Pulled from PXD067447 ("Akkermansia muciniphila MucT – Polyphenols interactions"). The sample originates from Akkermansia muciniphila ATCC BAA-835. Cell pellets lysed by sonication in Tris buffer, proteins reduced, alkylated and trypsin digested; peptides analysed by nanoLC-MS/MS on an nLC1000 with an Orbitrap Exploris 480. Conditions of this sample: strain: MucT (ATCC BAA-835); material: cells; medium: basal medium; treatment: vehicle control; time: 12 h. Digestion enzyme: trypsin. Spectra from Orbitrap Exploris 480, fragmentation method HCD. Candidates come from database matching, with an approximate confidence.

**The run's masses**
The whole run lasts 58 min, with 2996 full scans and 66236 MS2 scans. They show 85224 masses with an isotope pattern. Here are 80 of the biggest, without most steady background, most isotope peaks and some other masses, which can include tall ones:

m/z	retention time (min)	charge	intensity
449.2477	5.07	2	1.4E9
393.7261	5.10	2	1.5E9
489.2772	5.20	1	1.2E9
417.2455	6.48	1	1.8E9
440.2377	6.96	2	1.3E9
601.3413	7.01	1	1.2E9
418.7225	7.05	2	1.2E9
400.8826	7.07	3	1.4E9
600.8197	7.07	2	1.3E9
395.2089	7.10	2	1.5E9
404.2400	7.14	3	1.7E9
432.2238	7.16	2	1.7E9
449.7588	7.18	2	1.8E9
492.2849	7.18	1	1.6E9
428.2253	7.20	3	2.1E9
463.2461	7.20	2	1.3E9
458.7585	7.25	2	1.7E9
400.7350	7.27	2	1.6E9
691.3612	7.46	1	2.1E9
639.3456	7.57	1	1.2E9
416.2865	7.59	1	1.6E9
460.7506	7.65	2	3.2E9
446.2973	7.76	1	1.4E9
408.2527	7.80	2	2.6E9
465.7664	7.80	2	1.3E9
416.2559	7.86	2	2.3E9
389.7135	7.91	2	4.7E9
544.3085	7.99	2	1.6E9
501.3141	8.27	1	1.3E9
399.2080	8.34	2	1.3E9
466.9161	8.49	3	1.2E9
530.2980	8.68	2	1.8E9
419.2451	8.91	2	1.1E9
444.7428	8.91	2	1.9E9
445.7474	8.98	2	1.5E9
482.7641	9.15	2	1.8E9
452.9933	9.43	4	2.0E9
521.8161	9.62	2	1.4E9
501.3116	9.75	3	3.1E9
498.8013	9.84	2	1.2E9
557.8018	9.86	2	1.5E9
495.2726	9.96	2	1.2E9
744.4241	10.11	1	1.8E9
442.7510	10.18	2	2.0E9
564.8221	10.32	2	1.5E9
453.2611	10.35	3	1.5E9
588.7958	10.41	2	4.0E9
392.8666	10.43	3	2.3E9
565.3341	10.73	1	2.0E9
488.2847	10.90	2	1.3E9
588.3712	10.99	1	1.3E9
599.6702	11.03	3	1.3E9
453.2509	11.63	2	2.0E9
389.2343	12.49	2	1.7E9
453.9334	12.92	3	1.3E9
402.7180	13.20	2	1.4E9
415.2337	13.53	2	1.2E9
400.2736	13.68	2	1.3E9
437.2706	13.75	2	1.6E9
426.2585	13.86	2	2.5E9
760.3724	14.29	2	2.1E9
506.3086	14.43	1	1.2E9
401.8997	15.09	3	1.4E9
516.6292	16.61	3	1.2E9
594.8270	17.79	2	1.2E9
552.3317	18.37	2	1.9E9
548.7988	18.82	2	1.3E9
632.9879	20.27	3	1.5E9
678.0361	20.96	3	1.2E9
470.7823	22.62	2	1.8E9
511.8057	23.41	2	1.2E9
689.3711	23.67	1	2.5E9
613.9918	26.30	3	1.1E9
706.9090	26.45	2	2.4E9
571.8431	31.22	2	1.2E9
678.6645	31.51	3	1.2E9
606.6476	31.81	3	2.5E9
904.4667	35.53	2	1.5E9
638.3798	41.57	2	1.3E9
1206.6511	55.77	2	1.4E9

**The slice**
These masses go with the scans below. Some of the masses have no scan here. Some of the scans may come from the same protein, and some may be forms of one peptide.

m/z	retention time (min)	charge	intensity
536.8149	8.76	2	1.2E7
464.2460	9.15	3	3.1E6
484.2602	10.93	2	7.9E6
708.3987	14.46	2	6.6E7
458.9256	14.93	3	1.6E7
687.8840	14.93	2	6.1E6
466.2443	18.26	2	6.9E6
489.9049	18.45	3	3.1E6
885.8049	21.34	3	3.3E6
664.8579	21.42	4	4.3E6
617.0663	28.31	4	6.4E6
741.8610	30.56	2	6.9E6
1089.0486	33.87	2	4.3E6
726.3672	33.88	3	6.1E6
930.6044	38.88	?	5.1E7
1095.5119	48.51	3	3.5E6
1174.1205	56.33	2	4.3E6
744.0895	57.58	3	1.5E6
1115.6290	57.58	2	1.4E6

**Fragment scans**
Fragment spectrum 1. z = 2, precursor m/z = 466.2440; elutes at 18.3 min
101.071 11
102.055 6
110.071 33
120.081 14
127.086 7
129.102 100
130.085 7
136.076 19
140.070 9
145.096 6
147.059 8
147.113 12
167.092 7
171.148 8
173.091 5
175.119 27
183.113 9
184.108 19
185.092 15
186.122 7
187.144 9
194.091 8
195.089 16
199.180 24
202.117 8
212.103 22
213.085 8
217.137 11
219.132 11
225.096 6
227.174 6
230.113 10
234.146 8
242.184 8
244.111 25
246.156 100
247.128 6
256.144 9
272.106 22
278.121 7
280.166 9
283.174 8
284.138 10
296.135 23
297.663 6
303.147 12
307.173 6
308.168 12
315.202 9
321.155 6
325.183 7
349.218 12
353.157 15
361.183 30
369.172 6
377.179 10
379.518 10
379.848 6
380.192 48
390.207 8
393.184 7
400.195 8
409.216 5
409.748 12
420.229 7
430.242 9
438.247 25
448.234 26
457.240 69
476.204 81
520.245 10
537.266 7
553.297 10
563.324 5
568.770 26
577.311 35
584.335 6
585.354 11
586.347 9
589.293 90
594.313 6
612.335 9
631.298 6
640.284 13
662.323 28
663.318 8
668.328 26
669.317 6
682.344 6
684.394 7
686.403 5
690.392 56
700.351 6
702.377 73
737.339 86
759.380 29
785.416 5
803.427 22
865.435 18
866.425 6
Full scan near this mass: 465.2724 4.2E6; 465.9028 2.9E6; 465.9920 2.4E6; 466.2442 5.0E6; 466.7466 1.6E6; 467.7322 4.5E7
Peak assignments:
y1: 175.119
y2: 246.156
y3: 361.183
y4: 476.204
y5: 589.293
y6: 702.377
y7: 803.427
b2: 230.113
y7-H2O: 785.416
b2-H2O: 212.103
b2-NH3: 213.085
b3-H2O: 325.183
b5-H2O: 553.297
b6-H2O: 668.328
a1: 101.071
a2: 202.117
a3: 315.202
prec-H2O 2+: 457.240
Rank 1: QTLLDDAR
Estimated confidence: likely, 80%
Other candidates: QTILDDAR, long shot, 10%
Mass alone cannot separate the I and L versions.

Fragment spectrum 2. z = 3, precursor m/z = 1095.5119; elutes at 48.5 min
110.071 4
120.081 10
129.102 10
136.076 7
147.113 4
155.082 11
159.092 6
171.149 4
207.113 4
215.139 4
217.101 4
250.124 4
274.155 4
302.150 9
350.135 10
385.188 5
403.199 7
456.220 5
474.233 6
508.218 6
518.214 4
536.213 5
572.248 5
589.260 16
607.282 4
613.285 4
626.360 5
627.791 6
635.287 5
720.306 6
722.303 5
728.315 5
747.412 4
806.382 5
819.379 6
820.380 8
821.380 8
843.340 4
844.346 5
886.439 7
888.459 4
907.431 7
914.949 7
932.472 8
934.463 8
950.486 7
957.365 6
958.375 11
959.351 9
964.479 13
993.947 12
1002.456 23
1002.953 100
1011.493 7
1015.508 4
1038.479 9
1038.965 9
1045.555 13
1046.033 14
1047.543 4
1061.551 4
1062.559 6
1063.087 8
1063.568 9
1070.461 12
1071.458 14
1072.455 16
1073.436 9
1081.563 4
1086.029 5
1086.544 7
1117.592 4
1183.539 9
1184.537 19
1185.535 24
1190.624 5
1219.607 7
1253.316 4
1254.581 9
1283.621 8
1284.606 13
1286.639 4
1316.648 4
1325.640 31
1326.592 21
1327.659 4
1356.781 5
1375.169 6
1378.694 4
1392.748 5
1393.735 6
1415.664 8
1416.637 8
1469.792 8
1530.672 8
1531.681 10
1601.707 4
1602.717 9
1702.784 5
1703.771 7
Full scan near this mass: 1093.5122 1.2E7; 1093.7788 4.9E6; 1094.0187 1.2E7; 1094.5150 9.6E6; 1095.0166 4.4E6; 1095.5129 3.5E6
Peak assignments:
y1: 147.113
y7: 747.412
y10: 1062.559
y12: 1190.624
y14: 1378.694
y23 2+: 1219.607
y25 2+: 1325.640
y26 2+: 1375.169
b3: 350.135
b4: 536.213
b5: 635.287
y1-H2O: 129.102
y4-NH3 2+: 215.139
y10-NH3: 1045.555
y25-H2O 2+: 1316.648
b2-H2O: 217.101
b4-H2O: 518.214
b18-H2O 2+: 1038.965
a2: 207.113
a4: 508.218
a5: 607.282
imm. F: 120.081
imm. W: 159.092
Rank 1: SFDWVPDFRQLEEGPCSTGATDVSDVLSVK
Estimated confidence: very likely, 90%

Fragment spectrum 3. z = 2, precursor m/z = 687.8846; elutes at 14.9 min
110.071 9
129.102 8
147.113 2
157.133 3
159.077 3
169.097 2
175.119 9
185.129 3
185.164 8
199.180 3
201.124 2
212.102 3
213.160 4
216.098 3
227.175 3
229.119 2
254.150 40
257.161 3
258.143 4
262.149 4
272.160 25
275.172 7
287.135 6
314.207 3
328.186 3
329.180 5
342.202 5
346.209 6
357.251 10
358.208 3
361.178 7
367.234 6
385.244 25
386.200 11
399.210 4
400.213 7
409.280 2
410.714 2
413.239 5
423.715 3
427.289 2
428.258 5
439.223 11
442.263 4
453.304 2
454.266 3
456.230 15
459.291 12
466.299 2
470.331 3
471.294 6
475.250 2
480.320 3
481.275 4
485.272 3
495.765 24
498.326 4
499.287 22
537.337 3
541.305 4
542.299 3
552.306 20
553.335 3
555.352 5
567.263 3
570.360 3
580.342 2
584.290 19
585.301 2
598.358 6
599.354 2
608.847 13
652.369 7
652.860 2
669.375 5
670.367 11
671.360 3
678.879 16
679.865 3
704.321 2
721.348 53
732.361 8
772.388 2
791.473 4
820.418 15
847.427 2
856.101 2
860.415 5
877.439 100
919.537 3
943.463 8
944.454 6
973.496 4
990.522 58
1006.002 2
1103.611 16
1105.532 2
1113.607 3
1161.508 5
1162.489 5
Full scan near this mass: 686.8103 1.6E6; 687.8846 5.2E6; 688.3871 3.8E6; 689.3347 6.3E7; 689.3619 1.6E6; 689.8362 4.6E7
Peak assignments:
y1: 175.119
y2: 262.149
y3: 399.210
y4: 456.230
y5: 584.290
y6: 721.348
y6 2+: 361.178
y7: 820.418
y7 2+: 410.714
y8: 877.439
y8 2+: 439.223
y9: 990.522
y9 2+: 495.765
y10: 1103.611
y10 2+: 552.306
y11 2+: 608.847
y12 2+: 652.369
b2: 159.077
b3: 272.160
b4: 385.244
b5: 498.326
b6: 555.352
b8: 791.473
b9: 919.537
b11: 1113.607
y5-NH3: 567.263
y6-NH3: 704.321
y8-NH3: 860.415
y9-NH3: 973.496
b3-H2O: 254.150
b4-H2O: 367.234
b5-H2O: 480.320
b6-H2O: 537.337
a4: 357.251
a5: 470.331
prec-H2O 2+: 678.879
int LL-CO: 199.180
int SL: 201.124
int LL: 227.175
int SLL: 314.207
int SLLL: 427.289
imm. H: 110.071
Rank 1: ASLLLGVHQGHSR
Estimated confidence: near certain, 99%

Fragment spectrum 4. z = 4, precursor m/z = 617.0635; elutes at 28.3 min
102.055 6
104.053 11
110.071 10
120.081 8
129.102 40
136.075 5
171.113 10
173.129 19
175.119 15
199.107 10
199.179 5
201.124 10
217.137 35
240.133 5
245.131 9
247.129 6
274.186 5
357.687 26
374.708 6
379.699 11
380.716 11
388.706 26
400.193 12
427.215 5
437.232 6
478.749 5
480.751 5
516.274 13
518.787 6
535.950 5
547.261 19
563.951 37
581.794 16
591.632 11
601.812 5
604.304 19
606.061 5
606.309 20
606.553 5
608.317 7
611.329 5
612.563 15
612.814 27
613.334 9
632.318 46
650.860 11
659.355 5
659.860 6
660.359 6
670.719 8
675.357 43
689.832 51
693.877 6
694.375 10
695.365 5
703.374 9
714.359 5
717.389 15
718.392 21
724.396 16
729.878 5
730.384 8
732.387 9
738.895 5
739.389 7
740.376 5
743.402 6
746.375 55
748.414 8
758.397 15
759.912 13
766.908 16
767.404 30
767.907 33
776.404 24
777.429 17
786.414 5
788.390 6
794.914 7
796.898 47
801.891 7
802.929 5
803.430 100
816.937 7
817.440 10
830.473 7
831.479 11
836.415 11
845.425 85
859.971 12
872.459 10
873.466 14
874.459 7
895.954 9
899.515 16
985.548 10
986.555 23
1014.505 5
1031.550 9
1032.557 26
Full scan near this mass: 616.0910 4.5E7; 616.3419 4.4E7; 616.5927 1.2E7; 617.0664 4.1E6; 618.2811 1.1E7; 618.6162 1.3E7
Peak assignments:
y1: 175.119
y6 2+: 380.716
y8 2+: 480.751
y9: 1031.550
y9 2+: 516.274
y10 2+: 581.794
y11 2+: 632.318
y12 2+: 689.832
y13 2+: 746.375
y14 2+: 796.898
y15 2+: 845.425
y15 3+: 563.951
y16 2+: 895.954
b3: 400.193
b4: 547.261
b5: 675.357
b6: 776.404
b6 2+: 388.706
b7 2+: 437.232
b10 2+: 601.812
y6-NH3: 743.402
y9-NH3: 1014.505
y14-NH3 2+: 788.390
y15-H2O 2+: 836.415
b6-H2O: 758.397
b6-H2O 2+: 379.699
b8-H2O 2+: 478.749
a6: 748.414
prec-H2O 4+: 612.563
prec-NH3 4+: 612.814
int TP-CO: 171.113
int TP: 199.107
imm. E: 102.055
imm. M: 104.053
imm. F: 120.081
Rank 1: RNEFKTPTLDTMAAEGMQLRR
Estimated confidence: near certain, 99%

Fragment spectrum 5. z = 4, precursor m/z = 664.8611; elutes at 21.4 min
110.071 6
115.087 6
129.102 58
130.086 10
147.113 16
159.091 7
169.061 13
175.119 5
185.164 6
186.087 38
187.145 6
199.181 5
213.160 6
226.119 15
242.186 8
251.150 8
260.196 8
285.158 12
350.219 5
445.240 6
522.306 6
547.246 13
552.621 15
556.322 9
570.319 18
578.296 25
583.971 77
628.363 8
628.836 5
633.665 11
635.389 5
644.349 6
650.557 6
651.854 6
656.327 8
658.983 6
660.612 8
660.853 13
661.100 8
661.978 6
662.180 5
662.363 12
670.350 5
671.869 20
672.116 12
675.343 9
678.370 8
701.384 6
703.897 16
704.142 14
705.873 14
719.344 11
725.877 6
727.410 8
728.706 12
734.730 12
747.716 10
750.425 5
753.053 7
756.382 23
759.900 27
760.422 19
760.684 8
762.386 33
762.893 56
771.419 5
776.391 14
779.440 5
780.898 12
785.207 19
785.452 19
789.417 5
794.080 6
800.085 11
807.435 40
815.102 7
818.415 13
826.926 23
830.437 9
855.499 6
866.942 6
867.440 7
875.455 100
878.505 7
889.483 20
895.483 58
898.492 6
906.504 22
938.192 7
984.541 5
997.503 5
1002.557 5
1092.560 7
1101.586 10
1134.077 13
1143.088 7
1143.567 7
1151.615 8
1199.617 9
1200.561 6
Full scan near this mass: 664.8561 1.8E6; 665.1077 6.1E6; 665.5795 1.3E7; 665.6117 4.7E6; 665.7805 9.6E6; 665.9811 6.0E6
Peak assignments:
y1: 175.119
y7: 771.419
y9: 997.503
y12 2+: 662.363
y13 2+: 705.873
y14 2+: 762.893
y15 2+: 826.926
y16 2+: 875.455
y16 3+: 583.971
b2: 251.150
b3: 350.219
b5: 522.306
b6: 635.389
b7: 750.425
b8: 807.435
b9: 906.504
y15-NH3 2+: 818.415
y16-NH3 2+: 866.942
b8-H2O: 789.417
a8: 779.440
a9: 878.505
imm. H: 110.071
y16-NH3 2+ iso1: 867.440
Rank 1: LHVATLDGVPQNSAVRPETPAQQAR picked at isotope +1
Estimated confidence: very likely, 90%

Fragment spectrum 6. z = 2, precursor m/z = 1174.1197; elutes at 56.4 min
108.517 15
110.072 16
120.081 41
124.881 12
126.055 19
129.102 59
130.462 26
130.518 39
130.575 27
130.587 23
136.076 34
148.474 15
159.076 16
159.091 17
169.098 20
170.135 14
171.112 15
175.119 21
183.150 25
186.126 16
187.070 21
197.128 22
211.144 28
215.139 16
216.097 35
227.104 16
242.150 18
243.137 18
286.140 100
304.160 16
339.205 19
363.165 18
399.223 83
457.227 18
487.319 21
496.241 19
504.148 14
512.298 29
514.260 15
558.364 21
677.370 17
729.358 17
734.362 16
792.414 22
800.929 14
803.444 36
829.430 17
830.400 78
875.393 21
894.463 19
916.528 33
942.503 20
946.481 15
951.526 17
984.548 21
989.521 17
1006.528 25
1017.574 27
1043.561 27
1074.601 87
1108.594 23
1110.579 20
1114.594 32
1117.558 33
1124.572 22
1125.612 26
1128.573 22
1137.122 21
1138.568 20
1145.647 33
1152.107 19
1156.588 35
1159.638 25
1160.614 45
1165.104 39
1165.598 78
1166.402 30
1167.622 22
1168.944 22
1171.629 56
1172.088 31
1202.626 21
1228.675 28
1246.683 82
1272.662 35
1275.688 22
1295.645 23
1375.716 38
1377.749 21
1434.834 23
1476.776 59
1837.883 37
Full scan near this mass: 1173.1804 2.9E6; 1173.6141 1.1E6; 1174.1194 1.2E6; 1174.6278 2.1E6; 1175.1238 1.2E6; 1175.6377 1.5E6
Peak assignments: nothing assigned
Rank 1: unidentified
Part of the spectrum fits: DAVLIDDMTETAGTLCAAANILK (2+), giving b2 187.070, b3 286.140, b4 399.223, y5 558.364, y8 803.444, y9 916.528, y10 1017.574, y11 1074.601, y13 1246.683, y15 1476.776

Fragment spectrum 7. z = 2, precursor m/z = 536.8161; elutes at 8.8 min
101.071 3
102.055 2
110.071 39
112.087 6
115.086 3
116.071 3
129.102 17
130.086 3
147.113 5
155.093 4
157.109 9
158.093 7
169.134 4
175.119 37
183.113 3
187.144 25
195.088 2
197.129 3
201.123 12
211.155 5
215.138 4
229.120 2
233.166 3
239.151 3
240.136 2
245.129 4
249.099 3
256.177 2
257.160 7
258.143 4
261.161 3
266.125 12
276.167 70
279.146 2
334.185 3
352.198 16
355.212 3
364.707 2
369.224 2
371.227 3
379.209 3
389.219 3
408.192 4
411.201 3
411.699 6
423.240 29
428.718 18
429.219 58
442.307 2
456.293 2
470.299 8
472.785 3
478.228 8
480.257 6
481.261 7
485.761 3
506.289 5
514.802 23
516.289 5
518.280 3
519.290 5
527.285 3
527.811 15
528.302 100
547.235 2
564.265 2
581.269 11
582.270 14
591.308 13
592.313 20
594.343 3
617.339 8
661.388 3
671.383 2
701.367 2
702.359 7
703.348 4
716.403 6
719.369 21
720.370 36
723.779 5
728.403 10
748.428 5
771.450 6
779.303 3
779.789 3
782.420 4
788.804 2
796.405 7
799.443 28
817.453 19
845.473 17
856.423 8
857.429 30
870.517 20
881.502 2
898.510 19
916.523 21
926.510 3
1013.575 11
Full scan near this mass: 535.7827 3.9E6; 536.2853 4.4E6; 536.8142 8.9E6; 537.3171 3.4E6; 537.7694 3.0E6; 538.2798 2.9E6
Peak assignments:
y1: 175.119
y6: 516.289
y7: 617.339
y8: 716.403
y9: 817.453
y10: 916.523
b2: 256.177
b4: 456.293
b7: 671.383
b8: 728.403
b8 2+: 364.707
b9: 799.443
b10: 898.510
y1-H2O: 157.109
y1-NH3: 158.093
y2-NH3: 257.160
b2-NH3: 239.151
b9-NH3: 782.420
a9: 771.450
a10: 870.517
prec-H2O 2+: 527.811
prec-NH3 2+: 528.302
int VTG-H2O: 240.136
int VTG: 258.143
imm. R-NH3: 112.087
Rank 1: RVTVTGGGAVR
Estimated confidence: near certain, 99%
Likely also present: TIHQISDTR (2+), giving b2 215.138, y2 276.167, b3 352.198, y4 478.228, b4 480.257, y5 591.308, y6 719.369, y7 856.423

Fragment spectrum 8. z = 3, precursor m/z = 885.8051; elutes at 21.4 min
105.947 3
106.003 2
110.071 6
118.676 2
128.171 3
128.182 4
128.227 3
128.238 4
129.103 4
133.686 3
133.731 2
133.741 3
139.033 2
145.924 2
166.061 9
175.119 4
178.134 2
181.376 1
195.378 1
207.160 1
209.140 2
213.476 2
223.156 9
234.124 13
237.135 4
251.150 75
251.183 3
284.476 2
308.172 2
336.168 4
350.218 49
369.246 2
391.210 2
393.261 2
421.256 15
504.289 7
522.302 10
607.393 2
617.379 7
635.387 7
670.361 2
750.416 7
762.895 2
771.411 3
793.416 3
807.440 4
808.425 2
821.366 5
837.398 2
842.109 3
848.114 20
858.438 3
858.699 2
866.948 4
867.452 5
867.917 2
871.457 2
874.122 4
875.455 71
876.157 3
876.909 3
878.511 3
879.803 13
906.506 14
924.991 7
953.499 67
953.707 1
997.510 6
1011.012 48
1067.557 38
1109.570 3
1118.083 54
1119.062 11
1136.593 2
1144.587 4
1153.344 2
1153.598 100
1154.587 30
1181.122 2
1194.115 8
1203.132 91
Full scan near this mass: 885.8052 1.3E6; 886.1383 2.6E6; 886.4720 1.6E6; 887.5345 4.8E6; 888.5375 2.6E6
Peak assignments:
y1: 175.119
y6: 670.361
y7: 771.411
y9: 997.510
y10: 1153.598
y14 2+: 762.895
y16 2+: 875.455
y17 2+: 924.991
y18 2+: 953.499
y19 2+: 1011.012
y20 2+: 1067.557
y21 2+: 1118.083
y23 2+: 1203.132
y24 3+: 848.114
b2: 251.150
b3: 350.218
b4: 421.256
b5: 522.302
b6: 635.387
b7: 750.416
b8: 807.440
b9: 906.506
y10-NH3: 1136.593
y16-NH3 2+: 866.948
y21-NH3 2+: 1109.570
y22-H2O 2+: 1144.587
y23-H2O 2+: 1194.115
b5-H2O: 504.289
b6-H2O: 617.379
a2: 223.156
a4: 393.261
a6: 607.393
a9: 878.511
prec-H2O 3+: 879.803
int HV-CO: 209.140
int HV: 237.135
int HVA: 308.172
imm. H: 110.071
y16-NH3 2+ iso1: 867.452
Rank 1: LHVATLDGVPQNSAVRPETPAQQAR
Estimated confidence: near certain, 99%

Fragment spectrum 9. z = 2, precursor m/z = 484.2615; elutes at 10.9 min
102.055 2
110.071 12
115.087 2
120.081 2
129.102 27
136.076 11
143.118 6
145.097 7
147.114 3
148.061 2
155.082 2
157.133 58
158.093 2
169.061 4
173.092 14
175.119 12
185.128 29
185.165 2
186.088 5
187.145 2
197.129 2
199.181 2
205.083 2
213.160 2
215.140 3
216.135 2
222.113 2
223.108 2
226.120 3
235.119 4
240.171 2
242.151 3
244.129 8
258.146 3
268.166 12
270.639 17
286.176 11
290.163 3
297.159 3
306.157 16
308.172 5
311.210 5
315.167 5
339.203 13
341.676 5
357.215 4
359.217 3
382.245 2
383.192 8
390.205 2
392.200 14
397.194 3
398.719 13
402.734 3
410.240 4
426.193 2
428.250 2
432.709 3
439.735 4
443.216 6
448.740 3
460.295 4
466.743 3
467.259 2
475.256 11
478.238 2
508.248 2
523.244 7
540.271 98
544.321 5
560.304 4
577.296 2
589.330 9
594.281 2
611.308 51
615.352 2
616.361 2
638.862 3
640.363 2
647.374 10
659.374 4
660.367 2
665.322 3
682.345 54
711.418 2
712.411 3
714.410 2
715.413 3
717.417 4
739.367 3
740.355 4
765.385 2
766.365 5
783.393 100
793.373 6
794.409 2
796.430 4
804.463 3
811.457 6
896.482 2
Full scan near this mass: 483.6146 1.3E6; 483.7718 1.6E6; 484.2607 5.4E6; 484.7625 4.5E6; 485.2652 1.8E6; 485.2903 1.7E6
Peak assignments:
y1: 175.119
y2: 306.157
y3: 443.216
y4: 540.271
y4 2+: 270.639
y5: 611.308
y6: 682.345
y6 2+: 341.676
y7: 783.393
y7 2+: 392.200
y8: 896.482
y8 2+: 448.740
b2: 185.128
b3: 286.176
b4: 357.215
b5: 428.250
y1-NH3: 158.093
y3-NH3: 426.193
y4-NH3: 523.244
y5-NH3: 594.281
y6-NH3: 665.322
y7-H2O: 765.385
y7-NH3: 766.365
y7-H2O 2+: 383.192
y8-H2O 2+: 439.735
b3-H2O: 268.166
b4-H2O: 339.203
b5-H2O: 410.240
a2: 157.133
prec-H2O 2+: 475.256
int TA-CO: 145.097
int TA-H2O: 155.082
int TA: 173.092
int LT-CO: 187.145
int LT-H2O: 197.129
int LT: 215.140
int TAA-H2O: 226.120
int PH: 235.119
int TAA: 244.129
imm. H: 110.071
Rank 1: ALTAAPHMR
Estimated confidence: near certain, 99%
Likely also present: GIHVKVQGE (2+), giving y1 148.061, y2 205.083, b3 308.172, y5 560.304, y6 659.374, y7 796.430

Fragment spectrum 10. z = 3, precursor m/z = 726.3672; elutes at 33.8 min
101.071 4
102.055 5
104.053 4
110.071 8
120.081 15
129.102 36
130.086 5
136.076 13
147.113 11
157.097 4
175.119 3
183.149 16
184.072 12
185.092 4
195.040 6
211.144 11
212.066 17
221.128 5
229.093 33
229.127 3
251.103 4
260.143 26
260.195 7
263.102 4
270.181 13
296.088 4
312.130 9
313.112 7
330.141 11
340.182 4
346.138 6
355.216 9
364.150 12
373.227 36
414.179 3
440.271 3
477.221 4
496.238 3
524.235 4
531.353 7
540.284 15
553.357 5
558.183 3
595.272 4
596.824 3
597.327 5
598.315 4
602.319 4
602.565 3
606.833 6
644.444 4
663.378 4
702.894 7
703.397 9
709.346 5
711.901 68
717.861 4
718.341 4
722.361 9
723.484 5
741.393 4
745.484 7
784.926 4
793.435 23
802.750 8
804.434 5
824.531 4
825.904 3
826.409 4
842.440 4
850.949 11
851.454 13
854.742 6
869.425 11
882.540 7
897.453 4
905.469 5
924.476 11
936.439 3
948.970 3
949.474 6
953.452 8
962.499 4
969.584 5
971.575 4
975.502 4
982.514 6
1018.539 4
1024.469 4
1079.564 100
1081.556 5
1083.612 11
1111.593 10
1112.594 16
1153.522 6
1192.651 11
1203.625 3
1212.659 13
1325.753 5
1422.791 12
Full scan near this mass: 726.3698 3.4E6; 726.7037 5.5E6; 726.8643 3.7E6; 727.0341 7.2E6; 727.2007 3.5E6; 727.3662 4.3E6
Peak assignments:
y1: 147.113
y2: 260.195
y5: 531.353
y6: 644.444
y7: 745.484
y8: 882.540
y9: 969.584
y10: 1083.612
y11: 1212.659
y11 2+: 606.833
y12: 1325.753
y12 2+: 663.378
y13: 1422.791
y13 2+: 711.901
y14 2+: 793.435
y15 2+: 850.949
y16 2+: 924.476
b2: 229.093
b3: 330.141
y1-H2O: 129.102
y1-NH3: 130.086
y11-NH3 2+: 598.315
y13-H2O 2+: 702.894
y13-NH3 2+: 703.397
y14-NH3 2+: 784.926
y15-NH3 2+: 842.440
b2-NH3: 212.066
b3-H2O: 312.130
b3-NH3: 313.112
int TFD-H2O: 346.138
int TFD: 364.150
imm. E: 102.055
imm. H: 110.071
imm. F: 120.081
imm. Y: 136.076
y15 2+ iso1: 851.454
Rank 1: NNTFDYPIENSHTLGTLLK
Estimated confidence: near certain, 99%
Likely also present: MKIPLFFNNTAR (2+), giving y1 175.119, b2 260.143, b3 373.227, y6 722.361, y7 869.425, y8 982.514, y9 1079.564, y10 1192.651

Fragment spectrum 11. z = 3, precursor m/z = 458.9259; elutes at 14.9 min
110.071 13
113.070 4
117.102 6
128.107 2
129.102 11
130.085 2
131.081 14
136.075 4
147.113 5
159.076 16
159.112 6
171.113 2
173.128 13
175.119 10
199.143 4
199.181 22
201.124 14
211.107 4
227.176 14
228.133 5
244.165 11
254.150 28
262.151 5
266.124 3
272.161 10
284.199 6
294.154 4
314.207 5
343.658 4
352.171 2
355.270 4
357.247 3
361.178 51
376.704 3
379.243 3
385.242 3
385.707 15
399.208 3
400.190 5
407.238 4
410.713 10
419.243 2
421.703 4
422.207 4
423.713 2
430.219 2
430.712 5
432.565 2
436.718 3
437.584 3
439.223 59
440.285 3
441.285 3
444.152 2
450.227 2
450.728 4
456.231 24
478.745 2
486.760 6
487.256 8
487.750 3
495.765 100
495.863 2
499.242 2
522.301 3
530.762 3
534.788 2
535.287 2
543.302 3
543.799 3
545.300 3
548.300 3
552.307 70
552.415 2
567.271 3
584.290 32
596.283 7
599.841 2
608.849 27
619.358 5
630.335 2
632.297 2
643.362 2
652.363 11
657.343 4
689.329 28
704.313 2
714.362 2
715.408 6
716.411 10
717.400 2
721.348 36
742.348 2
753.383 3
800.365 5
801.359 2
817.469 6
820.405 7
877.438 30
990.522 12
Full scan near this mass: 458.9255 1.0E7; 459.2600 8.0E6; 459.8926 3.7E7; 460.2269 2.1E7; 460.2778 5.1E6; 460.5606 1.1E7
The same neutral mass as scan 3, at another charge and at about the same time. The peaks in common include that scan's y7 2+, y8, y8 2+, y9, y9 2+, y10 2+, y11 2+ and y12 2+.
Peak assignments:
y1: 175.119
y2: 262.151
y3: 399.208
y4: 456.231
y5: 584.290
y6: 721.348
y6 2+: 361.178
y7 2+: 410.713
y8: 877.438
y8 2+: 439.223
y9: 990.522
y9 2+: 495.765
y10 2+: 552.307
y11 2+: 608.849
y12 2+: 652.363
b2: 159.076
b3: 272.161
b4: 385.242
y6-H2O 2+: 352.171
y8-H2O 2+: 430.219
y8-NH3 2+: 430.712
y9-H2O 2+: 486.760
y9-NH3 2+: 487.256
y10-H2O 2+: 543.302
y10-NH3 2+: 543.799
y11-H2O 2+: 599.841
y12-H2O 2+: 643.362
b3-H2O: 254.150
a2: 131.081
a3: 244.165
a4: 357.247
int LG: 171.113
int SL-CO: 173.128
int LL-CO: 199.181
int SL: 201.124
int LL: 227.176
int HQ: 266.124
int LLG: 284.199
int GVH: 294.154
int SLL: 314.207
int LGVH: 407.238
imm. H: 110.071
Rank 1: ASLLLGVHQGHSR
Estimated confidence: near certain, 99%

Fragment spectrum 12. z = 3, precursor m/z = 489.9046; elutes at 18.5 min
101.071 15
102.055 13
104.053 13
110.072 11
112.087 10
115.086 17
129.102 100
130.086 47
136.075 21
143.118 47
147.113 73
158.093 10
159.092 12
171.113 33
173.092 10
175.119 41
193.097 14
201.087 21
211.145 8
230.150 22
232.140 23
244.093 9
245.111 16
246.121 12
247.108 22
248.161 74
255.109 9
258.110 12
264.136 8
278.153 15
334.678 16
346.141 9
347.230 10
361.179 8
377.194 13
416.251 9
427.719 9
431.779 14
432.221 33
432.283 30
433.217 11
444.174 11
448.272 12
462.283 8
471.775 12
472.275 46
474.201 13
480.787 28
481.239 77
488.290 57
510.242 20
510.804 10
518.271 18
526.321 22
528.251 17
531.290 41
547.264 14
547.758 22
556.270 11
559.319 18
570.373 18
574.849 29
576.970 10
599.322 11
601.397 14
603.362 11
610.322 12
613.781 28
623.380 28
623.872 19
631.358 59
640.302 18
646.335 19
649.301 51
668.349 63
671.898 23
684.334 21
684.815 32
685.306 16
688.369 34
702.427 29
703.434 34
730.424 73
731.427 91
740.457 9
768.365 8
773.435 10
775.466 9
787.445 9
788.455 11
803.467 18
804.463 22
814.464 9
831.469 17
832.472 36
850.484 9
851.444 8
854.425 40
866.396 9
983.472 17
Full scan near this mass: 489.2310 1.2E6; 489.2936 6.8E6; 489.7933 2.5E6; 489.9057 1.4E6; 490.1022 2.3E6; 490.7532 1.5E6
Peak assignments:
y1: 175.119
y2: 232.140
y4: 432.221
y5: 531.290
y6: 668.349
y6 2+: 334.678
y7: 854.425
y7 2+: 427.719
y8: 983.472
y9 2+: 556.270
y10 2+: 613.781
y11 2+: 649.301
y12 2+: 684.815
b2: 171.113
y1-NH3: 158.093
y9-H2O 2+: 547.264
y9-NH3 2+: 547.758
y11-H2O 2+: 640.302
a2: 143.118
int AAD: 258.110
int ADQE: 444.174
imm. Q: 101.071
imm. E: 102.055
imm. H: 110.072
imm. R-NH3: 112.087
imm. W: 159.092
Rank 1: VAADQEWHVAEGR
Estimated confidence: near certain, 99%

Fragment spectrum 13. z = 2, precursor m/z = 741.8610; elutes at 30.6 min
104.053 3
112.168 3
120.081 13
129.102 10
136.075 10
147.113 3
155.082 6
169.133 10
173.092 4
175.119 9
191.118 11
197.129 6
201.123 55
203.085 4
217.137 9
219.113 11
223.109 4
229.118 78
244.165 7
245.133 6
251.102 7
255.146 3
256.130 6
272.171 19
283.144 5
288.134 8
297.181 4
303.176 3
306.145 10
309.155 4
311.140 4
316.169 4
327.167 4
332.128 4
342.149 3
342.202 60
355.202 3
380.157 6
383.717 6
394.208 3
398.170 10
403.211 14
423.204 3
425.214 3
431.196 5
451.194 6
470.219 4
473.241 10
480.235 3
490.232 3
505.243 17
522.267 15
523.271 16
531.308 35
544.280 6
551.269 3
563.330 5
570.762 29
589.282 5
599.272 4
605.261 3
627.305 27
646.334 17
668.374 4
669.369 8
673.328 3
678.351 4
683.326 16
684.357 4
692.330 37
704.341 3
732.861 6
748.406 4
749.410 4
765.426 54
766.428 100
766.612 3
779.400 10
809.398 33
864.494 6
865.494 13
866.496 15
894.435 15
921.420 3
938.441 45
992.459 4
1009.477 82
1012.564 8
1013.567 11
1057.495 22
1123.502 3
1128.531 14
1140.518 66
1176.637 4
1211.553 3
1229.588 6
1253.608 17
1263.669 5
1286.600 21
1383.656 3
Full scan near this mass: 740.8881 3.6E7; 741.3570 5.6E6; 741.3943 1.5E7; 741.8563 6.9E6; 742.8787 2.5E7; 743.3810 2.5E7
Peak assignments:
y1: 175.119
y3: 303.176
y5: 563.330
y6: 678.351
y7: 779.400
y8: 894.435
y9: 1057.495
y10: 1128.531
y11: 1229.588
y12: 1286.600
y13: 1383.656
y13 2+: 692.330
b2: 197.129
b4: 355.202
y13-H2O 2+: 683.326
a2: 169.133
prec-H2O 2+: 732.861
imm. F: 120.081
imm. Y: 136.075
Rank 1: VPGTAYDTDLFGAR
Estimated confidence: very likely, 90%
Likely also present: DLLMAEYDKMPR (2+), giving b2 229.118, y2 272.171, b3 342.202, y3 403.211, b4 473.241, y4 531.308, b5 544.280, y5 646.334, y6 809.398, y7 938.441, y8 1009.477, y9 1140.518, y10 1253.608

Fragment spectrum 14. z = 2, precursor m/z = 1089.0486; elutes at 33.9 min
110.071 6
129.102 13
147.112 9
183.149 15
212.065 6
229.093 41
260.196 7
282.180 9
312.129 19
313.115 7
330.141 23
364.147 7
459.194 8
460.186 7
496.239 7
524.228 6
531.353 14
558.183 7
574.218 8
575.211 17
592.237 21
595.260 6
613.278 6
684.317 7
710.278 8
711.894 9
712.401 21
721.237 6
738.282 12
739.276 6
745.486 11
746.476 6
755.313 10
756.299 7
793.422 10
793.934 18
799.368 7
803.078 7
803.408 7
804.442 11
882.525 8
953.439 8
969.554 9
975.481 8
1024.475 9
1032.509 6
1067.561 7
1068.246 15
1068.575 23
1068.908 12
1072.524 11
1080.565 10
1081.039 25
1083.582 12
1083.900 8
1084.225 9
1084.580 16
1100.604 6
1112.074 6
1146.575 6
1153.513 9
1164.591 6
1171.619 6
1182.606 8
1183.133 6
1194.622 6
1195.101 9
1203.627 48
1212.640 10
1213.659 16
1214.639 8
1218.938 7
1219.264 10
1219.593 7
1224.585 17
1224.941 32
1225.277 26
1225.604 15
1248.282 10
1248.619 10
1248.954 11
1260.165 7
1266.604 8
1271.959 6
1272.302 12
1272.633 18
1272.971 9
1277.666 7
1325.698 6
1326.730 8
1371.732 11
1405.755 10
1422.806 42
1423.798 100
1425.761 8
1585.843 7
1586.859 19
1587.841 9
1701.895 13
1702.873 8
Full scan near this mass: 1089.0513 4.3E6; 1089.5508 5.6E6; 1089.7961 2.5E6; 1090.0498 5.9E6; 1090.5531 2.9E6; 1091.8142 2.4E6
Same neutral mass as scan 10, at another charge and at about the same time. The peaks in common include scan 10's y2, y5, y7, y8, y11, y13, y13 2+ and y14 2+.
Peak assignments:
y1: 147.112
y2: 260.196
y5: 531.353
y7: 745.486
y8: 882.525
y9: 969.554
y11: 1212.640
y13: 1422.806
y13 2+: 711.894
y14: 1585.843
y14 2+: 793.422
b2: 229.093
b3: 330.141
b5: 592.237
b6: 755.313
y1-H2O: 129.102
y13-NH3: 1405.755
b2-NH3: 212.065
b3-H2O: 312.129
b3-NH3: 313.115
b4-H2O: 459.194
b4-NH3: 460.186
b5-H2O: 574.218
b5-NH3: 575.211
b6-NH3: 738.282
int TFD: 364.147
imm. H: 110.071
Rank 1: NNTFDYPIENSHTLGTLLK
Estimated confidence: near certain, 99%

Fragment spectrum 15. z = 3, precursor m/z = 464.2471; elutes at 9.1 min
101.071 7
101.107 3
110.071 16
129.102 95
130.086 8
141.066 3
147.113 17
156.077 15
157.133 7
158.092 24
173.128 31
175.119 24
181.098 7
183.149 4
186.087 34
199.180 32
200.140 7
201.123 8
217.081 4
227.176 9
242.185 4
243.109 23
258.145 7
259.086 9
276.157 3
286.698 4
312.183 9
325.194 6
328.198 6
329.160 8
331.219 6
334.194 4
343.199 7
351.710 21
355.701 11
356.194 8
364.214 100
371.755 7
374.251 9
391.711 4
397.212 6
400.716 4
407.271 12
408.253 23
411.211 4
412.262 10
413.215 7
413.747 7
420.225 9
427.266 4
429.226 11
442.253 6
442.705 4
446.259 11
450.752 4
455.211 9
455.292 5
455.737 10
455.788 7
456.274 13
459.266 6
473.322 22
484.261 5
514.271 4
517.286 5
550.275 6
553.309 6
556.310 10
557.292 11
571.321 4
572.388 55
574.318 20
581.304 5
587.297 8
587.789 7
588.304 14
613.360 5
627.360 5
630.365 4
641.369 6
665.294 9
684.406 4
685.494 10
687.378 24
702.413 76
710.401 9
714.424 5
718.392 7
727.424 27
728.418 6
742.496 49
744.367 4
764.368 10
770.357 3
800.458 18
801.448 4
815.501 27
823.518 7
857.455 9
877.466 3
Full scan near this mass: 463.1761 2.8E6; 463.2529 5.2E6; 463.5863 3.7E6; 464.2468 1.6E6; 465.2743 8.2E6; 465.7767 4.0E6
Peak assignments:
y1: 147.113
y2: 276.157
y3: 413.215
y4: 550.275
y5: 665.294
y6: 764.368
b2: 200.140
b3: 328.198
b4: 514.271
b5: 627.360
y1-H2O: 129.102
y1-NH3: 130.086
y2-H2O: 258.145
y9-H2O 2+: 587.297
y9-NH3 2+: 587.789
imm. Q: 101.071
imm. K: 101.107
imm. H: 110.071
Rank 1: AKQWIVDHHEK
Estimated confidence: very likely, 90%

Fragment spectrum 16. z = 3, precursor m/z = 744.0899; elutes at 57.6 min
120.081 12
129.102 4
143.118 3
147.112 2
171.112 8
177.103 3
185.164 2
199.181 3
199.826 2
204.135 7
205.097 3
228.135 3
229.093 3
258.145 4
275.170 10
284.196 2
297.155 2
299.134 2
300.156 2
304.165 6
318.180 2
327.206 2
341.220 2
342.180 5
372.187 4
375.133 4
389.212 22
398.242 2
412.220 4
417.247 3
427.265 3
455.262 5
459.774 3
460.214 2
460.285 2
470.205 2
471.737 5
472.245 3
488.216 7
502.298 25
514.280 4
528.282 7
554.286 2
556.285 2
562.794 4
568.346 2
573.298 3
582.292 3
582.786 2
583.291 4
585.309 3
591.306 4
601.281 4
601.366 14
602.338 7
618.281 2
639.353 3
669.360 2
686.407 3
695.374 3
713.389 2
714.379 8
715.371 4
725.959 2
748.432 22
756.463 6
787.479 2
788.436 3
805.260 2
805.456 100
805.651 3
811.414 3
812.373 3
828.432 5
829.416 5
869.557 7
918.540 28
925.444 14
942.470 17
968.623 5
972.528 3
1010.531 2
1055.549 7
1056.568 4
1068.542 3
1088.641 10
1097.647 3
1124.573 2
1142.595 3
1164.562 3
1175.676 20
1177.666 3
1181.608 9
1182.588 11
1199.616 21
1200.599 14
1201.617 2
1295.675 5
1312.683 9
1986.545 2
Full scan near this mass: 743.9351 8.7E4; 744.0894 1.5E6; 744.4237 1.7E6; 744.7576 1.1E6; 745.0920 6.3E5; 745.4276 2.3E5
Peak assignments:
y1: 147.112
y2: 204.135
y3: 275.170
y4: 389.212
y5: 502.298
y6: 601.366
y7: 748.432
y8: 805.456
y9: 918.540
y9 2+: 459.774
y11: 1088.641
y12: 1175.676
b2: 171.112
b3: 300.156
b5: 488.216
b7: 714.379
b8: 828.432
b9: 942.470
b10: 1055.549
b11: 1142.595
b12: 1199.616
b13: 1312.683
y1-H2O: 129.102
y3-NH3: 258.145
y4-NH3: 372.187
y8-NH3: 788.436
b5-H2O: 470.205
b6-H2O: 583.291
b9-NH3: 925.444
b11-H2O: 1124.573
b12-H2O: 1181.608
b12-NH3: 1182.588
b13-NH3: 1295.675
a2: 143.118
int GF-CO: 177.103
int GF: 205.097
int LN: 228.135
int NN: 229.093
int GLI: 284.196
int GFV: 304.165
int IGF: 318.180
int LLN: 341.220
int LNN: 342.180
int GEGM: 375.133
int VLNA: 398.242
int IGFV: 417.247
int LLNN: 455.262
imm. F: 120.081
Rank 1: IGEGMLLNNISGLIGFVLNAGK
Estimated confidence: very likely, 90%

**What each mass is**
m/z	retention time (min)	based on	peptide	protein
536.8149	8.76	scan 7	RVTVTGGGAVR	Sulfatase (B2UQQ0)
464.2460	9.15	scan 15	AKQWIVDHHEK	Sulfatase (B2UQQ0)
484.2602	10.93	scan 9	ALTAAPHMR	Sulfatase (B2UQQ0)
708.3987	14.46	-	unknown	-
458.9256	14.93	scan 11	ASLLLGVHQGHSR	Sulfatase (B2UQQ0)
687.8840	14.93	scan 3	ASLLLGVHQGHSR	Sulfatase (B2UQQ0)
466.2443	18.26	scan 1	QTLLDDAR (I or L uncertain)	Sulfatase (B2UQQ0)
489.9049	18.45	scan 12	VAADQEWHVAEGR	Sulfatase (B2UQQ0)
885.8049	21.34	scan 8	LHVATLDGVPQNSAVRPETPAQQAR	Sulfatase (B2UQQ0)
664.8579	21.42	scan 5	LHVATLDGVPQNSAVRPETPAQQAR picked at isotope +1	Sulfatase (B2UQQ0)
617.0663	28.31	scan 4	RNEFKTPTLDTMAAEGMQLRR	Sulfatase (B2UQQ0)
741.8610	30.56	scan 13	VPGTAYDTDLFGAR	Sulfatase (B2UQQ0)
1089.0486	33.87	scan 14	NNTFDYPIENSHTLGTLLK	Sulfatase (B2UQQ0)
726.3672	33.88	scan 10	NNTFDYPIENSHTLGTLLK	Sulfatase (B2UQQ0)
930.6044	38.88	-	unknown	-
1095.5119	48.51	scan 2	SFDWVPDFRQLEEGPCSTGATDVSDVLSVK	Sulfatase (B2UQQ0)
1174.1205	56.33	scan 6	unknown	-
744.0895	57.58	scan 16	IGEGMLLNNISGLIGFVLNAGK	Sulfatase (B2UQQ0)
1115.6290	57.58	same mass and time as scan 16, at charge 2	IGEGMLLNNISGLIGFVLNAGK	Sulfatase (B2UQQ0)

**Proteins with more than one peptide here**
- Scans 1, 2, 3, 4, 5, 7, 8, 9, 10, 11, 12, 13, 14, 15 and 16: 12 peptides of Sulfatase (Amuc_0953, B2UQQ0). These scans cover residues 144-156, 183-215, 313-320, 404-428, 537-557, 570-582, 586-604, 627-635, 680-704 and 1043-1072 of its 1414 residues.